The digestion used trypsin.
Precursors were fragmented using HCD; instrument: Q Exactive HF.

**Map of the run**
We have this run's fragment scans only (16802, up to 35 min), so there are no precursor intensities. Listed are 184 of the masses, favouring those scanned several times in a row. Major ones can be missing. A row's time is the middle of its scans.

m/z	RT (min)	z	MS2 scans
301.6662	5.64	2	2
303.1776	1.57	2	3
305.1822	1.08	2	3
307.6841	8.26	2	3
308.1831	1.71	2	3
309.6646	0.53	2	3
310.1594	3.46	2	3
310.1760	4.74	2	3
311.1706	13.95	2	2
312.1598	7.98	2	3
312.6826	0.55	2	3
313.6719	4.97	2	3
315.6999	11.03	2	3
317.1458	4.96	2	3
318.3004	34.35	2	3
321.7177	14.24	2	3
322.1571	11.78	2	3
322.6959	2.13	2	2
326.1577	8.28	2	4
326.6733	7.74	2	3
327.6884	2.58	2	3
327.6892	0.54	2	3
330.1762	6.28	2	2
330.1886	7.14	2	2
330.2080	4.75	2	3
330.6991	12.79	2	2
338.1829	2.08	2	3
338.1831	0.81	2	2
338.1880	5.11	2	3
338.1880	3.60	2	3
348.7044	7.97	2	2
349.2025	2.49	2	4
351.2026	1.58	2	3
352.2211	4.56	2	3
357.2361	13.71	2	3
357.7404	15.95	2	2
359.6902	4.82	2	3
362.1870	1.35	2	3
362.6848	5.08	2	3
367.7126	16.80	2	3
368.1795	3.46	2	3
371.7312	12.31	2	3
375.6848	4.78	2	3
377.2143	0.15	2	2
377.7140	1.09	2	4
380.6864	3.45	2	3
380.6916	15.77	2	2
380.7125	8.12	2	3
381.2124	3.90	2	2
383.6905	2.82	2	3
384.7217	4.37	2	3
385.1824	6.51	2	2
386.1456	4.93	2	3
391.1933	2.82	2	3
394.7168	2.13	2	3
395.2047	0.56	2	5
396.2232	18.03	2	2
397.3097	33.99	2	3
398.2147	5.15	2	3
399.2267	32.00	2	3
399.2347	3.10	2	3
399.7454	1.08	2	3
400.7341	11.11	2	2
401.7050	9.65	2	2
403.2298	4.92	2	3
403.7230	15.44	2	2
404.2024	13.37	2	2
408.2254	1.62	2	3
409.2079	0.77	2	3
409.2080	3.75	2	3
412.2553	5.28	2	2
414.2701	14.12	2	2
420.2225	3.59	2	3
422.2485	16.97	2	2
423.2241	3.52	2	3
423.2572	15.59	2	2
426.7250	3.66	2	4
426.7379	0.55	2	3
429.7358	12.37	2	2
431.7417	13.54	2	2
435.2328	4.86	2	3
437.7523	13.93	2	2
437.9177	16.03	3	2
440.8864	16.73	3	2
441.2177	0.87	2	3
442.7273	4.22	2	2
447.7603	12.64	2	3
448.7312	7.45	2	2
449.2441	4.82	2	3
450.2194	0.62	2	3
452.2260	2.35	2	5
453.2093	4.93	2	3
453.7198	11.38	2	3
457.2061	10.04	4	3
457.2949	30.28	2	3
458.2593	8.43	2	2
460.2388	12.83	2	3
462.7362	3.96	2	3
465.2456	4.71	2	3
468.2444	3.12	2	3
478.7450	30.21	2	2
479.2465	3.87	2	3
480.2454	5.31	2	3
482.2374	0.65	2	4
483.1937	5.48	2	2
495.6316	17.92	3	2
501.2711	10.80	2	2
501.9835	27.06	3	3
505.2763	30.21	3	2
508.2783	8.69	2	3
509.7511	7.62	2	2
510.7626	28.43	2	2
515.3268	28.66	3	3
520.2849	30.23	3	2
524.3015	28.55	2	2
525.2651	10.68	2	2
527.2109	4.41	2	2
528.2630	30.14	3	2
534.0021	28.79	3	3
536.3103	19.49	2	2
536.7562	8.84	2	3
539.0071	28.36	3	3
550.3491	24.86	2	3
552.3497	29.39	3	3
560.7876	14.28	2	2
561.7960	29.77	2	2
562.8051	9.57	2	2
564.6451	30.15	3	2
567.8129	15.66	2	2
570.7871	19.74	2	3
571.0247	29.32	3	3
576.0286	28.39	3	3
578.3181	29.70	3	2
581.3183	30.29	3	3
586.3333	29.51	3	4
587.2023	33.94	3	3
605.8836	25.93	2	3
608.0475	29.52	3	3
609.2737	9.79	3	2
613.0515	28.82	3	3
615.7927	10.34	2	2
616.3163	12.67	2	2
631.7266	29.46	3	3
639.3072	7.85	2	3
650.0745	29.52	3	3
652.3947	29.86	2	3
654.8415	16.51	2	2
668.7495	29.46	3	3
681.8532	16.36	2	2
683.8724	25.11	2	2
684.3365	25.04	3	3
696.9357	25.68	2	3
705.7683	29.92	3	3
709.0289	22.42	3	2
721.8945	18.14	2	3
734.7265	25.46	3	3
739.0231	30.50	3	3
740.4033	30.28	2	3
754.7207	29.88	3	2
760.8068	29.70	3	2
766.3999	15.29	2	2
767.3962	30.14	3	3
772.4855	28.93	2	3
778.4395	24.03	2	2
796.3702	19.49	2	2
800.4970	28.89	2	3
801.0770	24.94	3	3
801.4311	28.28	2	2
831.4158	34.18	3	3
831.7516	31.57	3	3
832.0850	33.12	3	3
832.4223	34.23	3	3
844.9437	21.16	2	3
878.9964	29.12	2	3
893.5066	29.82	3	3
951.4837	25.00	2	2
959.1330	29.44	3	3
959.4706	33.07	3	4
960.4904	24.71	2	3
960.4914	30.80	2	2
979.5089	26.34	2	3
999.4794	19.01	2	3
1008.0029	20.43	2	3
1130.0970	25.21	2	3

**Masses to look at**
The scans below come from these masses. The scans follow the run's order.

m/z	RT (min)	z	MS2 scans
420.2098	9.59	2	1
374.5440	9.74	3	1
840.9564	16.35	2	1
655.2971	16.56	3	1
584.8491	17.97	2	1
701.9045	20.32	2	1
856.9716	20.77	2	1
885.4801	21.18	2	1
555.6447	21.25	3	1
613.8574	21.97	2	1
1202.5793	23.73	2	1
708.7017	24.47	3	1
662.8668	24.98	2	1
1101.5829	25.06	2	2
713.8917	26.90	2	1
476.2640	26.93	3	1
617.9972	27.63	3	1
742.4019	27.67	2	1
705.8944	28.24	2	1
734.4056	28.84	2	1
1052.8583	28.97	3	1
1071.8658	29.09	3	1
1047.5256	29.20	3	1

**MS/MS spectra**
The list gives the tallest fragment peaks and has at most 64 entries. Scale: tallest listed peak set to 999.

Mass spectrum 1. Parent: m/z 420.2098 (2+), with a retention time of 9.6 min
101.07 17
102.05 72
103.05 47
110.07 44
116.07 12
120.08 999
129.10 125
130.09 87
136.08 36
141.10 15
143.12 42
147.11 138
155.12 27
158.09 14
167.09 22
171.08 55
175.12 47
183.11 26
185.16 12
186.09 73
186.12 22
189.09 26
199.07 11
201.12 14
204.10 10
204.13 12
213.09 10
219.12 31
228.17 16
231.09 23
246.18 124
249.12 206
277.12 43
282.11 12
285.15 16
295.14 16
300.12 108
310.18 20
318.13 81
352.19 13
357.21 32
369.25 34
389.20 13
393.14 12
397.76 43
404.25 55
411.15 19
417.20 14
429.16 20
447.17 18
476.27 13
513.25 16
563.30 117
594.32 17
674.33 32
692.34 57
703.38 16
Candidate: FESTEVK
Certainty: very strong, 98%
Annotation: 120.08 [F immonium] | 249.12 [a2] | 147.11 [y1] | 129.10 [y1-18] | 246.18 [y2] | 563.30 [y5] | 300.12 [int EST-18] | 130.09 [y1-17] | 318.13 [int EST] | 102.05 [E immonium] | 692.34 [y6] | 171.08 [int ST-18] | 277.12 [b2] | 674.33 [y6-18] | 357.21 [y3-18] | 189.09 [int ST] | 447.17 [int ESTE] | 228.17 [y2-18] | 417.20 [int STEV] | 476.27 [y4]

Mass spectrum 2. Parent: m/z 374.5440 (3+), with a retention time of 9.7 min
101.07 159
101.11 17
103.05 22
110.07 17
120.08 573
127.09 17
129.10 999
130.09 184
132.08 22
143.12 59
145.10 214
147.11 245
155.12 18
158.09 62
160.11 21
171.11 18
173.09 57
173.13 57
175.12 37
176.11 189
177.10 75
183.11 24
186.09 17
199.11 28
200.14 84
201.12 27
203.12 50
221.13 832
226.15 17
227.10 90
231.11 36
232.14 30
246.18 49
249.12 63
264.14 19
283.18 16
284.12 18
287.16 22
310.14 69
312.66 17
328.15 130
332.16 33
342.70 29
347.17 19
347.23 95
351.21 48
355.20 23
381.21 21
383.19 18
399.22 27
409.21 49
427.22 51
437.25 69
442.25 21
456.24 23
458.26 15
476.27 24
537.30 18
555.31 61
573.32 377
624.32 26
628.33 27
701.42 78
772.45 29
Candidate: TFTAKPETVK
Certainty: very strong, 99%
Annotation: 129.10 [y1-18] | 221.13 [a2] | 120.08 [F immonium] | 573.32 [y5] | 147.11 [y1] | 145.10 [int TA-28] | 130.09 [y1-17] | 328.15 [int PET] | 347.23 [y3] | 227.10 [int PE] | 200.14 [int AK] | 701.42 [y6] | 437.25 [y8^2] | 310.14 [int PET-18] | 249.12 [b2] | 555.31 [y5-18] | 173.13 [int TV-28] | 173.09 [int TA] | 427.22 [int PETV] | 246.18 [y2] | 351.21 [y6^2] | 231.11 [b2-18] | 332.16 [b3-18] | 772.45 [y7] | 342.70 [y6-17^2] | 199.11 [int PE-28] | 201.12 [int TV] | 476.27 [y4] | 183.11 [int TV-18] | 355.20 [int KPE] | 287.16 [y5^2] | 101.11 [K immonium] | 226.15 [int KP] | 458.26 [y4-18]

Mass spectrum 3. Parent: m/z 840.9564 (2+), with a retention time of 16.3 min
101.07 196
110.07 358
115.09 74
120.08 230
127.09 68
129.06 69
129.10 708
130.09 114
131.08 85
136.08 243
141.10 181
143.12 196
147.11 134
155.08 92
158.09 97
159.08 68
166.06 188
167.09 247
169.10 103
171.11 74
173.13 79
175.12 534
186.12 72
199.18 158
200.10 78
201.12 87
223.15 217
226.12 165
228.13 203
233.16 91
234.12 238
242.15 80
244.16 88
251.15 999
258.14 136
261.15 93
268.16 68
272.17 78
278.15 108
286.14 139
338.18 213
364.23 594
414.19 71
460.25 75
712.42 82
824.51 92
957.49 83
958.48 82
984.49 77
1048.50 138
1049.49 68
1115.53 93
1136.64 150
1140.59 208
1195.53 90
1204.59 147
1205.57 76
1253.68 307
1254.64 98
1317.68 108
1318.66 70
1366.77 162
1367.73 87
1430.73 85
Candidate: LHILGVM(ox)EQAISTPR
Certainty: very strong, 99%
Annotation: 251.15 [b2] | 364.23 [b3] | 175.12 [y1] | 110.07 [H immonium] | 1253.68 [y12-64] | 223.15 [a2] | 1140.59 [y11-64] | 101.07 [Q immonium] | 1204.59 [y11] | 286.14 [int STP] | 1048.50 [y9] | 1317.68 [y12] | 158.09 [y1-17] | 272.17 [y2] | 460.25 [y4]

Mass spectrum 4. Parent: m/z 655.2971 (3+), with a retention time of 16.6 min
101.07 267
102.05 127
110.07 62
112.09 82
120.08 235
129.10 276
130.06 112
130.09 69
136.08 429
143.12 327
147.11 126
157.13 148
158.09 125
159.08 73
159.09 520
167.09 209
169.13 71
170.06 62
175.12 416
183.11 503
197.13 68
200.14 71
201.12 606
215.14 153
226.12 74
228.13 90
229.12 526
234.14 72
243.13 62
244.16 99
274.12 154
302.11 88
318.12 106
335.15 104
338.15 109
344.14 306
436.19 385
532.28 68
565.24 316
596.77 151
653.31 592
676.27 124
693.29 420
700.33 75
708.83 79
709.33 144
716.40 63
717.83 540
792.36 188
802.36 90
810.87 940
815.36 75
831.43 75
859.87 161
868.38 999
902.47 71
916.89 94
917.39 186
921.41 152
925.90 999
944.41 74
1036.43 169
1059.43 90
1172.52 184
Candidate: LDDWELRDEVQETC(cam)R
Certainty: very strong, 99%
Annotation: 925.90 [y14^2] | 868.38 [y13^2] | 810.87 [y12^2] | 201.12 [a2] | 653.31 [y10^2] | 717.83 [y11^2] | 229.12 [b2] | 159.09 [W immonium] | 693.29 [y5] | 175.12 [y1] | 436.19 [y3] | 565.24 [y4] | 344.14 [b3] | 101.07 [Q immonium] | 792.36 [y6] | 917.39 [y14-17^2] | 1172.52 [b9] | 1036.43 [y8] | 859.87 [y13-17^2] | 274.12 [y4-18^2] | 215.14 [int EL-28] | 921.41 [y7] | 596.77 [y9^2] | 102.05 [E immonium] | 158.09 [y1-17] | 676.27 [y5-17] | 338.15 [y5-18^2] | 318.12 [y2-17] | 335.15 [y2] | 916.89 [y14-18^2] | 228.13 [int VQ] | 802.36 [y12-17^2] | 302.11 [int DW] | 112.09 [R-17 immonium] | 708.83 [y11-18^2] | 700.33 [b11^2] | 200.14 [int VQ-28] | 243.13 [int EL]

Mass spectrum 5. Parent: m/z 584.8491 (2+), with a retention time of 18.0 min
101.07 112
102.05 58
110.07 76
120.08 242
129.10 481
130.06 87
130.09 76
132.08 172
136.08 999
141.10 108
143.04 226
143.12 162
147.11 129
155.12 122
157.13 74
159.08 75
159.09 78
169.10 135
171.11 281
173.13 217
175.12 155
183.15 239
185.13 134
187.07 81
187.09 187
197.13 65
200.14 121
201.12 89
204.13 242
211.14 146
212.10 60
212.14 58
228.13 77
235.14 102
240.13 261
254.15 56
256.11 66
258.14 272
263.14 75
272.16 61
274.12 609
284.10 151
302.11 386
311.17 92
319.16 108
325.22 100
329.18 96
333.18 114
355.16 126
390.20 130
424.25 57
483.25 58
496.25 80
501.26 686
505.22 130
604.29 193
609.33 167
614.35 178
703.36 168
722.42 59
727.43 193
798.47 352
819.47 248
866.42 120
Candidate: LGSIALLPAGEK
Certainty: very strong, 99%
Annotation: 501.26 [y5] | 129.10 [y1-18] | 798.47 [y8] | 171.11 [b2] | 258.14 [b3] | 240.13 [b3-18] | 727.43 [y7] | 614.35 [y6] | 143.12 [a2] | 147.11 [y1] | 355.16 [int PAGE] | 333.18 [y3] | 329.18 [int GSIA] | 130.09 [y1-17] | 272.16 [int SIA] | 102.05 [E immonium] | 483.25 [y5-18] | 424.25 [b5-18] | 254.15 [int SIA-18]
Probable second peptide in the scan: DWYVVDADGK, 2+, precursor 584.27. Ions: 204.13 [y2] | 302.11 [b2] | 319.16 [y3] | 390.20 [y4] | 505.22 [y5] | 604.29 [y6] | 703.36 [y7] | 866.42 [y8]

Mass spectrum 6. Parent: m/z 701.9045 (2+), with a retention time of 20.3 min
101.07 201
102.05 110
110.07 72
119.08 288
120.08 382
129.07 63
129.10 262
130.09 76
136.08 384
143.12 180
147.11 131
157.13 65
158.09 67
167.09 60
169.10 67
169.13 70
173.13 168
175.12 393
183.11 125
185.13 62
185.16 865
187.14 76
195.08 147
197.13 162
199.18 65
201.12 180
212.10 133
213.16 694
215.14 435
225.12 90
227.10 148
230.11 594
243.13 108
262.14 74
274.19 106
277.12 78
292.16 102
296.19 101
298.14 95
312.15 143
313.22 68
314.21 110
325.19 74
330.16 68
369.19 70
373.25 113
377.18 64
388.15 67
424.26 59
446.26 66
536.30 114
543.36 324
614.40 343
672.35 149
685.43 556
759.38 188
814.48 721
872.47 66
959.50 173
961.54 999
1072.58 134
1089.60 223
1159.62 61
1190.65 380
Candidate: VLTQFEAAGLVVR
Certainty: very strong, 99%
Annotation: 961.54 [y9] | 185.16 [a2] | 814.48 [y8] | 213.16 [b2] | 230.11 [int TQ] | 685.43 [y7] | 215.14 [int LT] | 175.12 [y1] | 120.08 [F immonium] | 1190.65 [y11] | 614.40 [y6] | 543.36 [y5] | 1089.60 [y10] | 101.07 [Q immonium] | 197.13 [int LT-18] | 1072.58 [y10-17] | 212.10 [int TQ-18] | 536.30 [y10-18^2] | 373.25 [y3] | 102.05 [E immonium] | 314.21 [b3] | 274.19 [y2] | 296.19 [b3-18] | 277.12 [int FE] | 187.14 [int LT-28] | 158.09 [y1-17] | 377.18 [int TQF] | 129.07 [int AG] | 424.26 [b4-18]

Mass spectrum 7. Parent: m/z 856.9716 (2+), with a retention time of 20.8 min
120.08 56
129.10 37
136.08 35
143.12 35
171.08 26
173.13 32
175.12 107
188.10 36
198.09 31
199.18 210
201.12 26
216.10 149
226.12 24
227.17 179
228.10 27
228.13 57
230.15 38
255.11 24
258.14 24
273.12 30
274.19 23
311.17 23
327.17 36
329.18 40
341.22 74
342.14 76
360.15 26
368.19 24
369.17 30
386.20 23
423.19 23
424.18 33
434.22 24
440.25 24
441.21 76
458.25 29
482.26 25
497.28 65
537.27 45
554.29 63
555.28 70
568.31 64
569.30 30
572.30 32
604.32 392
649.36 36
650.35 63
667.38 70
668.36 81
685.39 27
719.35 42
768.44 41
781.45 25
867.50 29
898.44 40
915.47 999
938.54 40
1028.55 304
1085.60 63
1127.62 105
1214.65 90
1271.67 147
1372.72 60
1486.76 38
Candidate: ILNTGSVIPVDGLC(cam)VR
Certainty: very strong, 99%
Annotation: 915.47 [y8] | 604.32 [y5] | 1028.55 [y9] | 199.18 [a2] | 227.17 [b2] | 216.10 [int NT] | 1271.67 [y12] | 175.12 [y1] | 1127.62 [y10] | 1214.65 [y11] | 668.36 [b7-17] | 341.22 [b3] | 667.38 [b7-18] | 1372.72 [y13] | 228.13 [int LN] | 719.35 [y6] | 329.18 [int LNT] | 898.44 [y8-17] | 1486.76 [y14] | 188.10 [int NT-28] | 198.09 [int NT-18] | 569.30 [b6-17] | 369.17 [int PVDG] | 273.12 [int NTG] | 685.39 [b7] | 360.15 [int NTGS] | 482.26 [b5-17] | 255.11 [int NTG-18] | 434.22 [y3] | 311.17 [int LNT-18] | 386.20 [int LNTG] | 274.19 [y2]

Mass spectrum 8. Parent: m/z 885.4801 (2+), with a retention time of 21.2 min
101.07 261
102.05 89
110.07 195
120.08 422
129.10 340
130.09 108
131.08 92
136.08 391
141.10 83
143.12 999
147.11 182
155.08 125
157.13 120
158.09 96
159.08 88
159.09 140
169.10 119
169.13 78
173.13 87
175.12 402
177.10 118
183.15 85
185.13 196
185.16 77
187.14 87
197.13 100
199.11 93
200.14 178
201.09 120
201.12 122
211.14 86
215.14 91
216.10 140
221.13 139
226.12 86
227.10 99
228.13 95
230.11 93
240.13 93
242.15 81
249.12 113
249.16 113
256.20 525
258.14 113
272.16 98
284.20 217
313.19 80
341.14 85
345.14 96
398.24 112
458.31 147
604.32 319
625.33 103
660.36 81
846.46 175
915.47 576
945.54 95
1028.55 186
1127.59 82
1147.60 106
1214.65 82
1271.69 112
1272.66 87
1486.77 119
Against scan 7, this peptide measures about 57.02 Da heavier. Recurring here: scan 7's y1, y5, y8, y9, y11, y12 and y14. Shifted by that mass: that scan's b2 to 284.20, b3 to 398.24.
Candidate: (cam)-ILNTGSVIPVDGLC(cam)VR
Certainty: moderate, 70%
Other candidates: something else - very weak, 30%
Annotation: 143.12 [a1] | 915.47 [y8] | 256.20 [a2] | 175.12 [y1] | 604.32 [y5] | 284.20 [b2] | 1028.55 [y9] | 1486.77 [y14] | 1271.69 [y12] | 398.24 [b3] | 625.33 [b6-18] | 158.09 [y1-17] | 1214.65 [y11]

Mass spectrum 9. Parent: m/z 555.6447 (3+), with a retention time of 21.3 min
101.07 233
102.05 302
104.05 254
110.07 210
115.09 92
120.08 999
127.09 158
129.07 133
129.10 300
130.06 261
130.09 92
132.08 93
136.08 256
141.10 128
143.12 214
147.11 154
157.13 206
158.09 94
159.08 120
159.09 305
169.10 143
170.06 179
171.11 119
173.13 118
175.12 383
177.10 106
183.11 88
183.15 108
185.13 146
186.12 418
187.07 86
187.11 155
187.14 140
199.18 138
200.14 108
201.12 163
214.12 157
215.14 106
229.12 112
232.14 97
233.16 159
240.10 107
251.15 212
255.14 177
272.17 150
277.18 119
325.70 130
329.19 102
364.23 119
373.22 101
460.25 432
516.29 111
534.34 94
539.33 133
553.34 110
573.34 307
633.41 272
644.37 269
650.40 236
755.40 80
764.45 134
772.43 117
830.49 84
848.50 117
Against scan 3, this peptide measures about 15.99 Da lighter. Recurring here: scan 3's b2, b3, y1, y2 and y4.
Candidate: LHILGVMEQAISTPR
Certainty: very strong, 99%
Annotation: 460.25 [y4] | 175.12 [y1] | 573.34 [y5] | 102.05 [E immonium] | 633.41 [b6] | 644.37 [y6] | 104.05 [M immonium] | 101.07 [Q immonium] | 251.15 [b2] | 110.07 [H immonium] | 255.14 [y2-17] | 272.17 [y2] | 764.45 [b7] | 364.23 [b3] | 772.43 [y7] | 373.22 [y3] | 534.34 [b5] | 158.09 [y1-17] | 755.40 [y7-17]

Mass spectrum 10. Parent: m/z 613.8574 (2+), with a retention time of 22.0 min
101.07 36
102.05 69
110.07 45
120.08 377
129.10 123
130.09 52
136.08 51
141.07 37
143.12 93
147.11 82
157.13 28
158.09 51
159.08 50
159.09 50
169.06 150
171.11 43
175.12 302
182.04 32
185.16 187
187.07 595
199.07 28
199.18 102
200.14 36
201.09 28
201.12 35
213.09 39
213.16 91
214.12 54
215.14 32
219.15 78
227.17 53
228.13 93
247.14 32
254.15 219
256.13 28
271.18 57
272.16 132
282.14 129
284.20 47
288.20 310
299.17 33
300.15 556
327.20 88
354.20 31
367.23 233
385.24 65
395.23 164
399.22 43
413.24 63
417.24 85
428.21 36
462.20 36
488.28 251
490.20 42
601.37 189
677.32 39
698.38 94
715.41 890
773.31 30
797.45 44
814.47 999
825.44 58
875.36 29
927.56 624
Candidate: EGIIVNLAELR
Certainty: very strong, 99%
Annotation: 814.47 [y7] | 715.41 [y6] | 927.56 [y8] | 187.07 [b2] | 300.15 [b3] | 288.20 [y2] | 175.12 [y1] | 488.28 [y4] | 601.37 [y5] | 185.16 [int IV-28] | 395.23 [b4-18] | 169.06 [b2-18] | 272.16 [a3] | 282.14 [b3-18] | 199.18 [int II-28] | 698.38 [y6-17] | 143.12 [int GI-28] | 228.13 [int NL] | 213.16 [int IV] | 327.20 [int IVN] | 417.24 [y3] | 102.05 [a1] | 385.24 [a4] | 413.24 [b4] | 271.18 [y2-17] | 214.12 [int VN] | 227.17 [int II] | 158.09 [y1-17] | 159.08 [a2] | 284.20 [int GII] | 797.45 [y7-17] | 171.11 [int GI] | 428.21 [int NLAE] | 200.14 [int NL-28] | 299.17 [int NLA] | 201.09 [int AE]

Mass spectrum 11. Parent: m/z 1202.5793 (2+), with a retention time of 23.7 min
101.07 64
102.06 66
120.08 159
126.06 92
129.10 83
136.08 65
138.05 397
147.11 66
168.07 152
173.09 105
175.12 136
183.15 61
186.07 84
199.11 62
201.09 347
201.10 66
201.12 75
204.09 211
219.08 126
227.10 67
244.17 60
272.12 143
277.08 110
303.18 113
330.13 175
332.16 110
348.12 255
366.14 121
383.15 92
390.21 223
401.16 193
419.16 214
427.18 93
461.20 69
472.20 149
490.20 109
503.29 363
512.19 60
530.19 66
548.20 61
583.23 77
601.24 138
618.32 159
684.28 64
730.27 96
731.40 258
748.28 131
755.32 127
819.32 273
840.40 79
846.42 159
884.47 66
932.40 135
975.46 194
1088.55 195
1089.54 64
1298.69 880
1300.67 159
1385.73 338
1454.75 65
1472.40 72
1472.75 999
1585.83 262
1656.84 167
Candidate: AEEAAEM(ox)AISSPLLEDIDLSGAR
Certainty: very strong, 99%
Annotation: 1472.75 [y14] | 1298.69 [y12] | 503.29 [y5] | 201.09 [b2] | 1385.73 [y13] | 819.32 [b8] | 1585.83 [y15] | 731.40 [y7] | 348.12 [int AEM(ox)] | 390.21 [y4] | 419.16 [int AAEM(ox)] | 1088.55 [y10] | 975.46 [y9] | 401.16 [b4] | 330.13 [b3] | 846.42 [y8] | 618.32 [y6] | 472.20 [b5] | 272.12 [int EAA] | 601.24 [b6] | 175.12 [y1] | 932.40 [b9] | 748.28 [b7] | 755.32 [b8-64] | 219.08 [int M(ox)A] | 303.18 [y3] | 277.08 [int EM(ox)] | 332.16 [int M(ox)AI] | 173.09 [a2] | 730.27 [b7-18] | 383.15 [b4-18] | 201.12 [int IS] | 461.20 [int EM(ox)AI] | 102.06 [E immonium] | 1454.75 [y14-18] | 684.28 [b7-64]

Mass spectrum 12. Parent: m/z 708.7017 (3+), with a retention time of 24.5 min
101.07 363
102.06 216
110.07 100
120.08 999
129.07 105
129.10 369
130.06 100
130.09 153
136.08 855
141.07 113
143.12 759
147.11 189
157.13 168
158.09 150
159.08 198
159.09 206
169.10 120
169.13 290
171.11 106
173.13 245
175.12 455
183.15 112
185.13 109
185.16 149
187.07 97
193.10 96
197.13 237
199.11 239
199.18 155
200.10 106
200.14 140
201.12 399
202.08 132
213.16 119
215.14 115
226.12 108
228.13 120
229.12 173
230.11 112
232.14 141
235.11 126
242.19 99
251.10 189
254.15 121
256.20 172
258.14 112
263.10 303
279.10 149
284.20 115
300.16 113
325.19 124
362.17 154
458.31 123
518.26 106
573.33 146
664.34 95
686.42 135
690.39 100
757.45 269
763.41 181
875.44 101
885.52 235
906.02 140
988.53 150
Candidate: (cam)-ISM(ox)LYEGTTGIQALDLLGR
Certainty: strong, 85%
Other candidates: something else - very weak, 15%
Annotation: 136.08 [Y immonium] | 143.12 [a1] | 175.12 [y1] | 101.07 [Q immonium] | 757.45 [y7] | 885.52 [y8] | 102.06 [E immonium] | 158.09 [y1-17] | 573.33 [y5] | 232.14 [y2] | 686.42 [y6] | 458.31 [y4] | 284.20 [int LLG] | 300.16 [int ALD] | 258.14 [b2] | 171.11 [b1] | 518.26 [b4]

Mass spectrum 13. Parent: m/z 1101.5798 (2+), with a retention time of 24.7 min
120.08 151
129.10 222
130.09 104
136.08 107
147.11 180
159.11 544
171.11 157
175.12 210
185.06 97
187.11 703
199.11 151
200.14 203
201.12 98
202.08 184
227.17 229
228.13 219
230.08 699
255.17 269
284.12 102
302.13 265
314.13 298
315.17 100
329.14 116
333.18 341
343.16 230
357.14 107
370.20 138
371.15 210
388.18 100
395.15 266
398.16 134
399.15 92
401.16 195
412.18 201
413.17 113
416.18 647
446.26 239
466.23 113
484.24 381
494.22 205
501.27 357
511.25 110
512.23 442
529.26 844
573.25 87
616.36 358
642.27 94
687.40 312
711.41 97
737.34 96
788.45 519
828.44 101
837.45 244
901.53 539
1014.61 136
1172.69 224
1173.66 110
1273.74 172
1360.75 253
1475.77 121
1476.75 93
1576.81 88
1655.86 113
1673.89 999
Candidate: SVDNLPTDSTASILTAGLLGEK
Certainty: very strong, 99%
Annotation: 1673.89 [y17] | 529.26 [b5] | 187.11 [b2] | 230.08 [int DN] | 416.18 [b4] | 159.11 [a2] | 901.53 [y9] | 788.45 [y8] | 512.23 [b5-17] | 616.36 [y6] | 501.27 [a5] | 333.18 [y3] | 687.40 [y7] | 314.13 [int PTD] | 302.13 [b3] | 1360.75 [y14] | 837.45 [y17^2] | 446.26 [y4] | 343.16 [int DNL] | 227.17 [int IL] | 1172.69 [y12] | 129.10 [y1-18] | 228.13 [int NL] | 200.14 [int NL-28] | 401.16 [int PTDS] | 202.08 [int DN-28] | 147.11 [y1] | 1273.74 [y13] | 171.11 [int GL] | 199.11 [int PT] | 1014.61 [y10] | 398.16 [b4-18] | 329.14 [int VDN] | 511.25 [b5-18] | 130.09 [y1-17] | 284.12 [b3-18] | 828.44 [y17-18^2] | 388.18 [a4] | 315.17 [y3-18] | 201.12 [int SI] | 399.15 [b4-17] | 573.25 [int PTDSTA]

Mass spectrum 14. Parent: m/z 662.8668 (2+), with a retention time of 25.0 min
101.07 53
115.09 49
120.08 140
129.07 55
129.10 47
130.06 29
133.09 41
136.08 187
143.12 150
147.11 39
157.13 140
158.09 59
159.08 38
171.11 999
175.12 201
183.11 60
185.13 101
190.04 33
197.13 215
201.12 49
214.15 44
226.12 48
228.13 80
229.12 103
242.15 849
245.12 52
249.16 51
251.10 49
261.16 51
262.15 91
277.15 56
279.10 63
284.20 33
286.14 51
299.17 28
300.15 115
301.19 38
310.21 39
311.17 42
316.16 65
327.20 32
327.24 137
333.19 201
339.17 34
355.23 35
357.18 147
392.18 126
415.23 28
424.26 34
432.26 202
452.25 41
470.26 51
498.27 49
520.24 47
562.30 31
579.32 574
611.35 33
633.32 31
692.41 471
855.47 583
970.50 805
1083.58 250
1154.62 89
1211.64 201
Candidate: LGALDYLFVASR
Certainty: very strong, 99%
Annotation: 171.11 [b2] | 242.15 [b3] | 970.50 [y8] | 855.47 [y7] | 579.32 [y5] | 692.41 [y6] | 1083.58 [y9] | 432.26 [y4] | 175.12 [y1] | 1211.64 [y11] | 333.19 [y3] | 136.08 [Y immonium] | 143.12 [a2] | 357.18 [int GALD] | 120.08 [F immonium] | 157.13 [int AL-28] | 327.24 [a4] | 392.18 [int LDY] | 300.15 [int ALD] | 229.12 [int LD] | 185.13 [int AL] | 262.15 [y2] | 1154.62 [y10] | 316.16 [y3-17] | 279.10 [int DY] | 158.09 [y1-17] | 277.15 [int YL] | 129.07 [int GA] | 101.07 [int GA-28] | 245.12 [y2-17] | 261.16 [int LF] | 470.26 [b5] | 249.16 [int YL-28] | 251.10 [int DY-28] | 201.12 [int LD-28] | 214.15 [a3] | 452.25 [b5-18] | 159.08 [int AS] | 355.23 [b4] | 562.30 [y5-17] | 633.32 [b6] | 415.23 [y4-17]

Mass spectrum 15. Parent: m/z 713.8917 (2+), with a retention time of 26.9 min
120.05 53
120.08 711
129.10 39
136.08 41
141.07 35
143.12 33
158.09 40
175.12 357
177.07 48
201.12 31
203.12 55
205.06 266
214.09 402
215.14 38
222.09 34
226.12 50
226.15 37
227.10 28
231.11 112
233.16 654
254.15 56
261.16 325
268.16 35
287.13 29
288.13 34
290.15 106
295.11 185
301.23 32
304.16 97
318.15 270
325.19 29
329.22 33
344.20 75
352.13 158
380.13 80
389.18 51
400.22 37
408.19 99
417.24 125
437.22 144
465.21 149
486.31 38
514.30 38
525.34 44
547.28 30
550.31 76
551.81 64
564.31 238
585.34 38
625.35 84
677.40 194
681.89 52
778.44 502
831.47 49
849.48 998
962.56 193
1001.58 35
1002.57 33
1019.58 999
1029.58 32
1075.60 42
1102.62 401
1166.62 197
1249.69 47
Candidate: IFM(ox)GLATLFLER
Certainty: very strong, 99%
Annotation: 1019.58 [y9] | 849.48 [y7] | 120.08 [F immonium] | 233.16 [a2] | 778.44 [y6] | 1102.62 [y10-64] | 175.12 [y1] | 261.16 [b2] | 318.15 [int M(ox)GL] | 205.06 [int M(ox)G] | 564.31 [y4] | 1166.62 [y10] | 677.40 [y5] | 962.56 [y8] | 295.11 [int FM(ox)] | 352.13 [int FM(ox)G] | 465.21 [b4] | 437.22 [a4] | 417.24 [y3] | 408.19 [b3] | 304.16 [y2] | 344.20 [b3-64] | 681.89 [prec-64^2] | 831.47 [y7-18] | 177.07 [int M(ox)G-28] | 1249.69 [y11-64] | 158.09 [y1-17] | 585.34 [b6-64] | 215.14 [int TL] | 514.30 [b5-64] | 400.22 [y3-17] | 1001.58 [y9-18] | 1002.57 [y9-17] | 547.28 [y4-17] | 287.13 [y2-17]

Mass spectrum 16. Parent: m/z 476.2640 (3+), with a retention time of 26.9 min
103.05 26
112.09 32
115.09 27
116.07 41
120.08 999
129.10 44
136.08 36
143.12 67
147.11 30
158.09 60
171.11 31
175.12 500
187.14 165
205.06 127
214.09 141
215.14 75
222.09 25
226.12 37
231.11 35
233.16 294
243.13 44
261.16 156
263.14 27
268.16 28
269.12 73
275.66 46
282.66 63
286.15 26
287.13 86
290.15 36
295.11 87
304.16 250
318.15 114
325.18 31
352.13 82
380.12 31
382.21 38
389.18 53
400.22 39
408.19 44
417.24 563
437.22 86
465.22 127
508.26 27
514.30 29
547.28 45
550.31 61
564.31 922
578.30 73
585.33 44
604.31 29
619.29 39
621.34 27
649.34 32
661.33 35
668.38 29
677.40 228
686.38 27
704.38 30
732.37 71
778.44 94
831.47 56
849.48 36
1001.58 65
The same neutral mass as scan 15, in a different charge state and at about the same time. Recurring here: that scan's b4, y1, y2, y3, y4, y5, y6 and y7.
Candidate: IFM(ox)GLATLFLER
Certainty: very strong, 99%
Annotation: 120.08 [F immonium] | 564.31 [y4] | 417.24 [y3] | 175.12 [y1] | 233.16 [a2] | 304.16 [y2] | 677.40 [y5] | 187.14 [int TL-28] | 261.16 [b2] | 205.06 [int M(ox)G] | 465.22 [b4] | 318.15 [int M(ox)GL] | 778.44 [y6] | 295.11 [int FM(ox)] | 287.13 [y2-17] | 437.22 [a4] | 352.13 [int FM(ox)G] | 215.14 [int TL] | 578.30 [b5] | 732.37 [b7-18] | 143.12 [int GL-28] | 1001.58 [y9-18] | 282.66 [y4^2] | 550.31 [a5] | 158.09 [y1-17] | 831.47 [y7-18] | 389.18 [int M(ox)GLA] | 547.28 [y4-17] | 408.19 [b3] | 243.13 [int LE] | 400.22 [y3-17] | 849.48 [y7] | 649.34 [b6] | 112.09 [R-17 immonium] | 171.11 [int GL] | 514.30 [b5-64] | 686.38 [b7-64] | 621.34 [a6] | 286.15 [y2-18]

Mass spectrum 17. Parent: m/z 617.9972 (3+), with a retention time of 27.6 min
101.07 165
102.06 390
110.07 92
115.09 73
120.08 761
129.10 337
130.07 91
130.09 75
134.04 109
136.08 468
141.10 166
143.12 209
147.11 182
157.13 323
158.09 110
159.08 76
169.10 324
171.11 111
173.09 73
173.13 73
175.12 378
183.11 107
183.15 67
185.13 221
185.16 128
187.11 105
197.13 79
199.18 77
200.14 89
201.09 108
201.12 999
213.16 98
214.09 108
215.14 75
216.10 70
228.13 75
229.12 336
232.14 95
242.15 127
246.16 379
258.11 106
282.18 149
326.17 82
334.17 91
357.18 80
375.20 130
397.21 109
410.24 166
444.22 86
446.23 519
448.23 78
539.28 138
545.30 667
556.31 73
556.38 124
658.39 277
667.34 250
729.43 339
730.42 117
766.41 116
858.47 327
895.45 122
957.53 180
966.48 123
Candidate: DLPALQEQVEAIVAEAR
Certainty: very strong, 99%
Annotation: 201.12 [a2] | 545.30 [y5] | 446.23 [y4] | 102.06 [E immonium] | 246.16 [y2] | 175.12 [y1] | 729.43 [y7] | 229.12 [b2] | 858.47 [y8] | 169.10 [int PA] | 157.13 [int AL-28] | 658.39 [y6] | 667.34 [int PALQEQ] | 185.13 [int AL] | 143.12 [int VA-28] | 957.53 [y9] | 410.24 [int PALQ] | 141.10 [int PA-28] | 101.07 [Q immonium] | 282.18 [int LPA] | 539.28 [int PALQE] | 375.20 [y3] | 185.16 [int IV-28] | 242.15 [int LQ] | 895.45 [b8] | 171.11 [int VA] | 158.09 [y1-17] | 397.21 [b4] | 201.09 [int EA] | 258.11 [int QE] | 213.16 [int IV] | 200.14 [int QV-28] | 326.17 [b3] | 357.18 [int EQV] | 228.13 [int QV] | 173.09 [int EA-28]

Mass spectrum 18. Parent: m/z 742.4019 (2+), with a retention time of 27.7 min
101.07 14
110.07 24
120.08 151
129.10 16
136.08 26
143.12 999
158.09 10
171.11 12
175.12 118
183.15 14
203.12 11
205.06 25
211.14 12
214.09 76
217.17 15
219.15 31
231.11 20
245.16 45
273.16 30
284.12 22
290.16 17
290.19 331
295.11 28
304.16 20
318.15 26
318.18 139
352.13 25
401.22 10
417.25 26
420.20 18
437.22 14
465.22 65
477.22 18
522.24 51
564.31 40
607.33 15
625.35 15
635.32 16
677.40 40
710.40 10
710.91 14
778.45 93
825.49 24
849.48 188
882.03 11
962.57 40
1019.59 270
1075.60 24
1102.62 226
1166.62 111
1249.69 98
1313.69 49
Compared with scan 16, the neutral mass is about 57.02 Da heavier. Recurring here: that scan's y1, y2, y3, y4, y5, y6 and y7. Shifted by that mass: that scan's b2 to 318.18, b3 to 465.22, b4 to 522.24, b5 to 635.32.
Candidate: (cam)-IFM(ox)GLATLFLER
Certainty: strong, 85%
Other candidates: something else - very weak, 15%
Annotation: 143.12 [a1] | 290.19 [a2] | 1019.59 [y9] | 1102.62 [y10-64] | 849.48 [y7] | 120.08 [F immonium] | 318.18 [b2] | 175.12 [y1] | 1166.62 [y10] | 1249.69 [y11-64] | 778.45 [y6] | 465.22 [b3] | 522.24 [b4] | 1313.69 [y11] | 962.57 [y8] | 564.31 [y4] | 677.40 [y5] | 295.11 [int FM(ox)] | 417.25 [y3] | 318.15 [int M(ox)GL] | 352.13 [int FM(ox)G] | 205.06 [int M(ox)G] | 304.16 [y2] | 635.32 [b5] | 607.33 [a5] | 710.91 [prec-64^2 M+1] | 437.22 [a3] | 171.11 [b1] | 401.22 [b3-64] | 710.40 [prec-64^2] | 158.09 [y1-17]

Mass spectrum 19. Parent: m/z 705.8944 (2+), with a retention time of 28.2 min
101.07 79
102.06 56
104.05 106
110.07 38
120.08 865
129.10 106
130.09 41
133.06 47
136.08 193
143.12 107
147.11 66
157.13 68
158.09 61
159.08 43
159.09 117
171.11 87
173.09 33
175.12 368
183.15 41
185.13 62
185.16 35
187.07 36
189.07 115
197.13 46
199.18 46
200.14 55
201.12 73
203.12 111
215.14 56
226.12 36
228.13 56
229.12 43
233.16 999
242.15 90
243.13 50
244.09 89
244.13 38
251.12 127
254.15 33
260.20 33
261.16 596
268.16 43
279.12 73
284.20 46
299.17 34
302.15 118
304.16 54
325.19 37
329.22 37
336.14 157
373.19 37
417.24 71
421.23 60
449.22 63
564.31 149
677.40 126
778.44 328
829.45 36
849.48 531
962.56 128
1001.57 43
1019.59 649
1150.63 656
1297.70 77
Compared with scan 15, the neutral mass is about 15.99 Da lighter. Shared peaks include that scan's y2, y3, y4, y5, y6, y7, y8 and y9. Moved by the same mass: that scan's b4 to 449.22, y10 to 1150.63.
Candidate: IFMGLATLFLER
Certainty: very strong, 99%
Annotation: 233.16 [a2] | 120.08 [F immonium] | 1150.63 [y10] | 1019.59 [y9] | 261.16 [b2] | 849.48 [y7] | 175.12 [y1] | 778.44 [y6] | 336.14 [int FMG] | 564.31 [y4] | 962.56 [y8] | 251.12 [int FM-28] | 677.40 [y5] | 302.15 [int MGL] | 189.07 [int MG] | 143.12 [int GL-28] | 104.05 [M immonium] | 242.15 [int GLA] | 171.11 [int GL] | 1297.70 [y11] | 279.12 [int FM] | 417.24 [y3] | 157.13 [int LA-28] | 449.22 [b4] | 185.13 [int LA] | 158.09 [y1-17] | 421.23 [a4] | 215.14 [int TL] | 102.06 [E immonium] | 304.16 [y2] | 197.13 [int TL-18] | 1001.57 [y9-18] | 373.19 [int MGLA] | 173.09 [int AT]

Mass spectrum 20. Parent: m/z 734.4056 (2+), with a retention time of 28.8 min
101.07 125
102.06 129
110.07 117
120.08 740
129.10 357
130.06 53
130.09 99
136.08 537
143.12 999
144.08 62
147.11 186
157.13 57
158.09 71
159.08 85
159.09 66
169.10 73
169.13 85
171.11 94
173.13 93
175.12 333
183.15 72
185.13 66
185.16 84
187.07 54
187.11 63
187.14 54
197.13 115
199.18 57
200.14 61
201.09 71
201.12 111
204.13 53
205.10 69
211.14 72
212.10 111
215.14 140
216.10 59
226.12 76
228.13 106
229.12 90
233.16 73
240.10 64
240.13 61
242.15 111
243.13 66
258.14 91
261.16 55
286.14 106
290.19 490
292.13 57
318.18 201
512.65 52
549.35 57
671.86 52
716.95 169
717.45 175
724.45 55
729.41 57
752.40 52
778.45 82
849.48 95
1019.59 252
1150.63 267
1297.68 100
Compared with scan 19, the neutral mass is about 57.02 Da heavier. Shared peaks include that scan's y1, y6, y7, y9, y10 and y11. Shifted by that mass: that scan's b2 to 318.18.
Candidate: (cam)-IFMGLATLFLER
Certainty: strong, 85%
Other candidates: something else - very weak, 15%
Annotation: 143.12 [a1] | 120.08 [F immonium] | 290.19 [a2] | 175.12 [y1] | 1150.63 [y10] | 1019.59 [y9] | 318.18 [b2] | 215.14 [int TL] | 102.06 [E immonium] | 197.13 [int TL-18] | 242.15 [int GLA] | 1297.68 [y11] | 849.48 [y7] | 171.11 [b1] | 778.45 [y6] | 233.16 [int LF-28] | 158.09 [y1-17] | 243.13 [int LE] | 185.13 [int LA] | 157.13 [int LA-28] | 261.16 [int LF] | 187.14 [int TL-28]

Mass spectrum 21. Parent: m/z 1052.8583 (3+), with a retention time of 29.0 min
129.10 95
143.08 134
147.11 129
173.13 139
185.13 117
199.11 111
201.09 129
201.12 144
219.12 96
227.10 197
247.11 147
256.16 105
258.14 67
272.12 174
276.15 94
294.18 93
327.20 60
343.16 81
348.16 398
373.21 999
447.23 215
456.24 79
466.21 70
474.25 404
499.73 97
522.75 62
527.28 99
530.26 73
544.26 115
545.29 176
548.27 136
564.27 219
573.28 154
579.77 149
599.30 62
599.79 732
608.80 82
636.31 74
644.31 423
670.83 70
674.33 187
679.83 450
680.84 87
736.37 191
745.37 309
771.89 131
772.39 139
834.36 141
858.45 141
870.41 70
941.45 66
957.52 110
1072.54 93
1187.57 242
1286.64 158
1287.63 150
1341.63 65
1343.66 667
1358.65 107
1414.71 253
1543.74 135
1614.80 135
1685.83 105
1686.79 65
Candidate: TVM(ox)VTGDNPLTAAAIAAEAGVDDVLAEATPEK
Certainty: very strong, 99%
Annotation: 373.21 [y3] | 1343.66 [y13] | 474.25 [y4] | 348.16 [b3] | 745.37 [y7] | 1414.71 [y14] | 1187.57 [y11] | 447.23 [b4] | 227.10 [int PE] | 674.33 [y6] | 545.29 [y5] | 272.12 [int AAE] | 1286.64 [y12] | 1287.63 [b13] | 247.11 [int VM(ox)] | 201.12 [b2] | 834.36 [b8] | 858.45 [y8] | 173.13 [a2] | 548.27 [b5] | 1614.80 [y16] | 1543.74 [y15] | 143.08 [int AA] | 201.09 [int AE] | 147.11 [y1] | 185.13 [int AI] | 199.11 [int TP] | 957.52 [y9] | 1358.65 [b14] | 1685.83 [y17] | 256.16 [int AAI] | 527.28 [y5-18] | 219.12 [int VM(ox)-28] | 129.10 [y1-18] | 276.15 [y2] | 1072.54 [y10] | 343.16 [int AAEA] | 456.24 [y4-18] | 530.26 [b5-18] | 258.14 [y2-18] | 1341.63 [b14-17] | 327.20 [int AAAI]

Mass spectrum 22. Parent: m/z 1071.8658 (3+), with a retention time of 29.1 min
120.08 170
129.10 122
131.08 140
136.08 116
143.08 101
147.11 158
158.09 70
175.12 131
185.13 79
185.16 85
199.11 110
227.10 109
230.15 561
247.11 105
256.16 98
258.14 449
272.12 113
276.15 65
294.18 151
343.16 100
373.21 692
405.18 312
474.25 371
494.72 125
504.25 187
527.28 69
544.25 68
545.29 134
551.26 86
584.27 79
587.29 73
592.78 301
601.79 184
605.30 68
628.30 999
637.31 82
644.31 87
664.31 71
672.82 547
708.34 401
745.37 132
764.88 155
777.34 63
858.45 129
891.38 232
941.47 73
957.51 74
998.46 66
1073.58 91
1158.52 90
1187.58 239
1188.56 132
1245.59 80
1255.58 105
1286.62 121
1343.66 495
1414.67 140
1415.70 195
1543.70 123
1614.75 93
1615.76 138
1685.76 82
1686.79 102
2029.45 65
Candidate: (cam)-TVM(ox)VTGDNPLTAAAIAAEAGVDDVLAEATPEK
Certainty: weak, 40%
Other candidates: something else - weak, 60%
Annotation: 373.21 [y3] | 230.15 [a2] | 1343.66 [y13] | 258.14 [b2] | 474.25 [y4] | 405.18 [b3] | 1187.58 [y11] | 891.38 [b8] | 504.25 [b4] | 147.11 [y1] | 131.08 [a1] | 545.29 [y5] | 745.37 [y7] | 858.45 [y8] | 129.10 [y1-18] | 1286.62 [y12] | 272.12 [int AAE] | 199.11 [int TP] | 227.10 [int PE] | 247.11 [int VM(ox)] | 1255.58 [b12-18] | 143.08 [int AA] | 343.16 [int AAEA] | 256.16 [int AAI] | 644.31 [b6-18] | 185.13 [int AI] | 957.51 [y9] | 527.28 [y5-18] | 605.30 [b5] | 276.15 [y2] | 777.34 [b7]

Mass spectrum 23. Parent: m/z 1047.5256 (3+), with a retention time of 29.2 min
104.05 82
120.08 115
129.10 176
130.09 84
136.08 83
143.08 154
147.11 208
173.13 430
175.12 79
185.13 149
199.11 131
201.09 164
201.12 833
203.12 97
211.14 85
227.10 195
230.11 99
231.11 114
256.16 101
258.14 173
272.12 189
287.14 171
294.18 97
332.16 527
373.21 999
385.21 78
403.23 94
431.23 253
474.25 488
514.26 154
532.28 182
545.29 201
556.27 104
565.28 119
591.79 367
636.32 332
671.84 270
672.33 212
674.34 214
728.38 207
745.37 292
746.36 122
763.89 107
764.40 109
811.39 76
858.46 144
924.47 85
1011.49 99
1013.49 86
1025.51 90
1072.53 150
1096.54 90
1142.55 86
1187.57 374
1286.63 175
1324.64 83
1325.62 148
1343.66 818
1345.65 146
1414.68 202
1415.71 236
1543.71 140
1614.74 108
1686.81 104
Relative to scan 21, this peptide measures about 16.00 Da lighter. Recurring here: scan 21's y5, y6, y7, y8, y11, y12, y13 and y14. Moved by the same mass: scan 21's b3 to 332.16, b4 to 431.23, b5 to 532.28.
Candidate: TVMVTGDNPLTAAAIAAEAGVDDVLAEATPEK
Certainty: strong, 90%
Annotation: 373.21 [y3] | 201.12 [b2] | 1343.66 [y13] | 332.16 [b3] | 474.25 [y4] | 173.13 [a2] | 1187.57 [y11] | 745.37 [y7] | 431.23 [b4] | 674.34 [y6] | 672.33 [y13^2] | 147.11 [y1] | 1414.68 [y14] | 545.29 [y5] | 227.10 [int PE] | 272.12 [int AAE] | 532.28 [b5] | 129.10 [y1-18] | 1286.63 [y12] | 258.14 [y2-18] | 201.09 [int AE] | 514.26 [b5-18] | 143.08 [int AA] | 185.13 [int AI] | 1325.62 [b14-17] | 858.46 [y8] | 199.11 [int TP] | 231.11 [int VM] | 256.16 [int AAI] | 1011.49 [b10-17] | 203.12 [int VM-28] | 403.23 [a4] | 211.14 [int PL] | 130.09 [y1-17] | 1324.64 [b14-18] | 104.05 [M immonium] | 385.21 [int IAAE]

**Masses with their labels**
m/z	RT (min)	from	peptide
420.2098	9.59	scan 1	FESTEVK
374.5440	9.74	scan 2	TFTAKPETVK
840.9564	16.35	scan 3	LHILGVM(ox)EQAISTPR
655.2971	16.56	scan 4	LDDWELRDEVQETC(cam)R
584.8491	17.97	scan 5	LGSIALLPAGEK
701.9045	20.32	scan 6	VLTQFEAAGLVVR
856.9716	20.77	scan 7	ILNTGSVIPVDGLC(cam)VR
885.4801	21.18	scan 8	(cam)-ILNTGSVIPVDGLC(cam)VR (uncertain)
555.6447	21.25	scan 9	LHILGVMEQAISTPR
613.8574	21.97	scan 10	EGIIVNLAELR
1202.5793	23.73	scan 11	AEEAAEM(ox)AISSPLLEDIDLSGAR
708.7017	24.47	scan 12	(cam)-ISM(ox)LYEGTTGIQALDLLGR
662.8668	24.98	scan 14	LGALDYLFVASR
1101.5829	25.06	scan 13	SVDNLPTDSTASILTAGLLGEK
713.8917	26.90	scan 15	IFM(ox)GLATLFLER
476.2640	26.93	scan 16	IFM(ox)GLATLFLER
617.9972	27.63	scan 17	DLPALQEQVEAIVAEAR
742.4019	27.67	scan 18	(cam)-IFM(ox)GLATLFLER
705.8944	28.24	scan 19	IFMGLATLFLER
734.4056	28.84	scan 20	(cam)-IFMGLATLFLER
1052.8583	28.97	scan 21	TVM(ox)VTGDNPLTAAAIAAEAGVDDVLAEATPEK
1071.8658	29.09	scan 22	(cam)-TVM(ox)VTGDNPLTAAAIAAEAGVDDVLAEATPEK (only a guess)
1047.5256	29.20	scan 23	TVMVTGDNPLTAAAIAAEAGVDDVLAEATPEK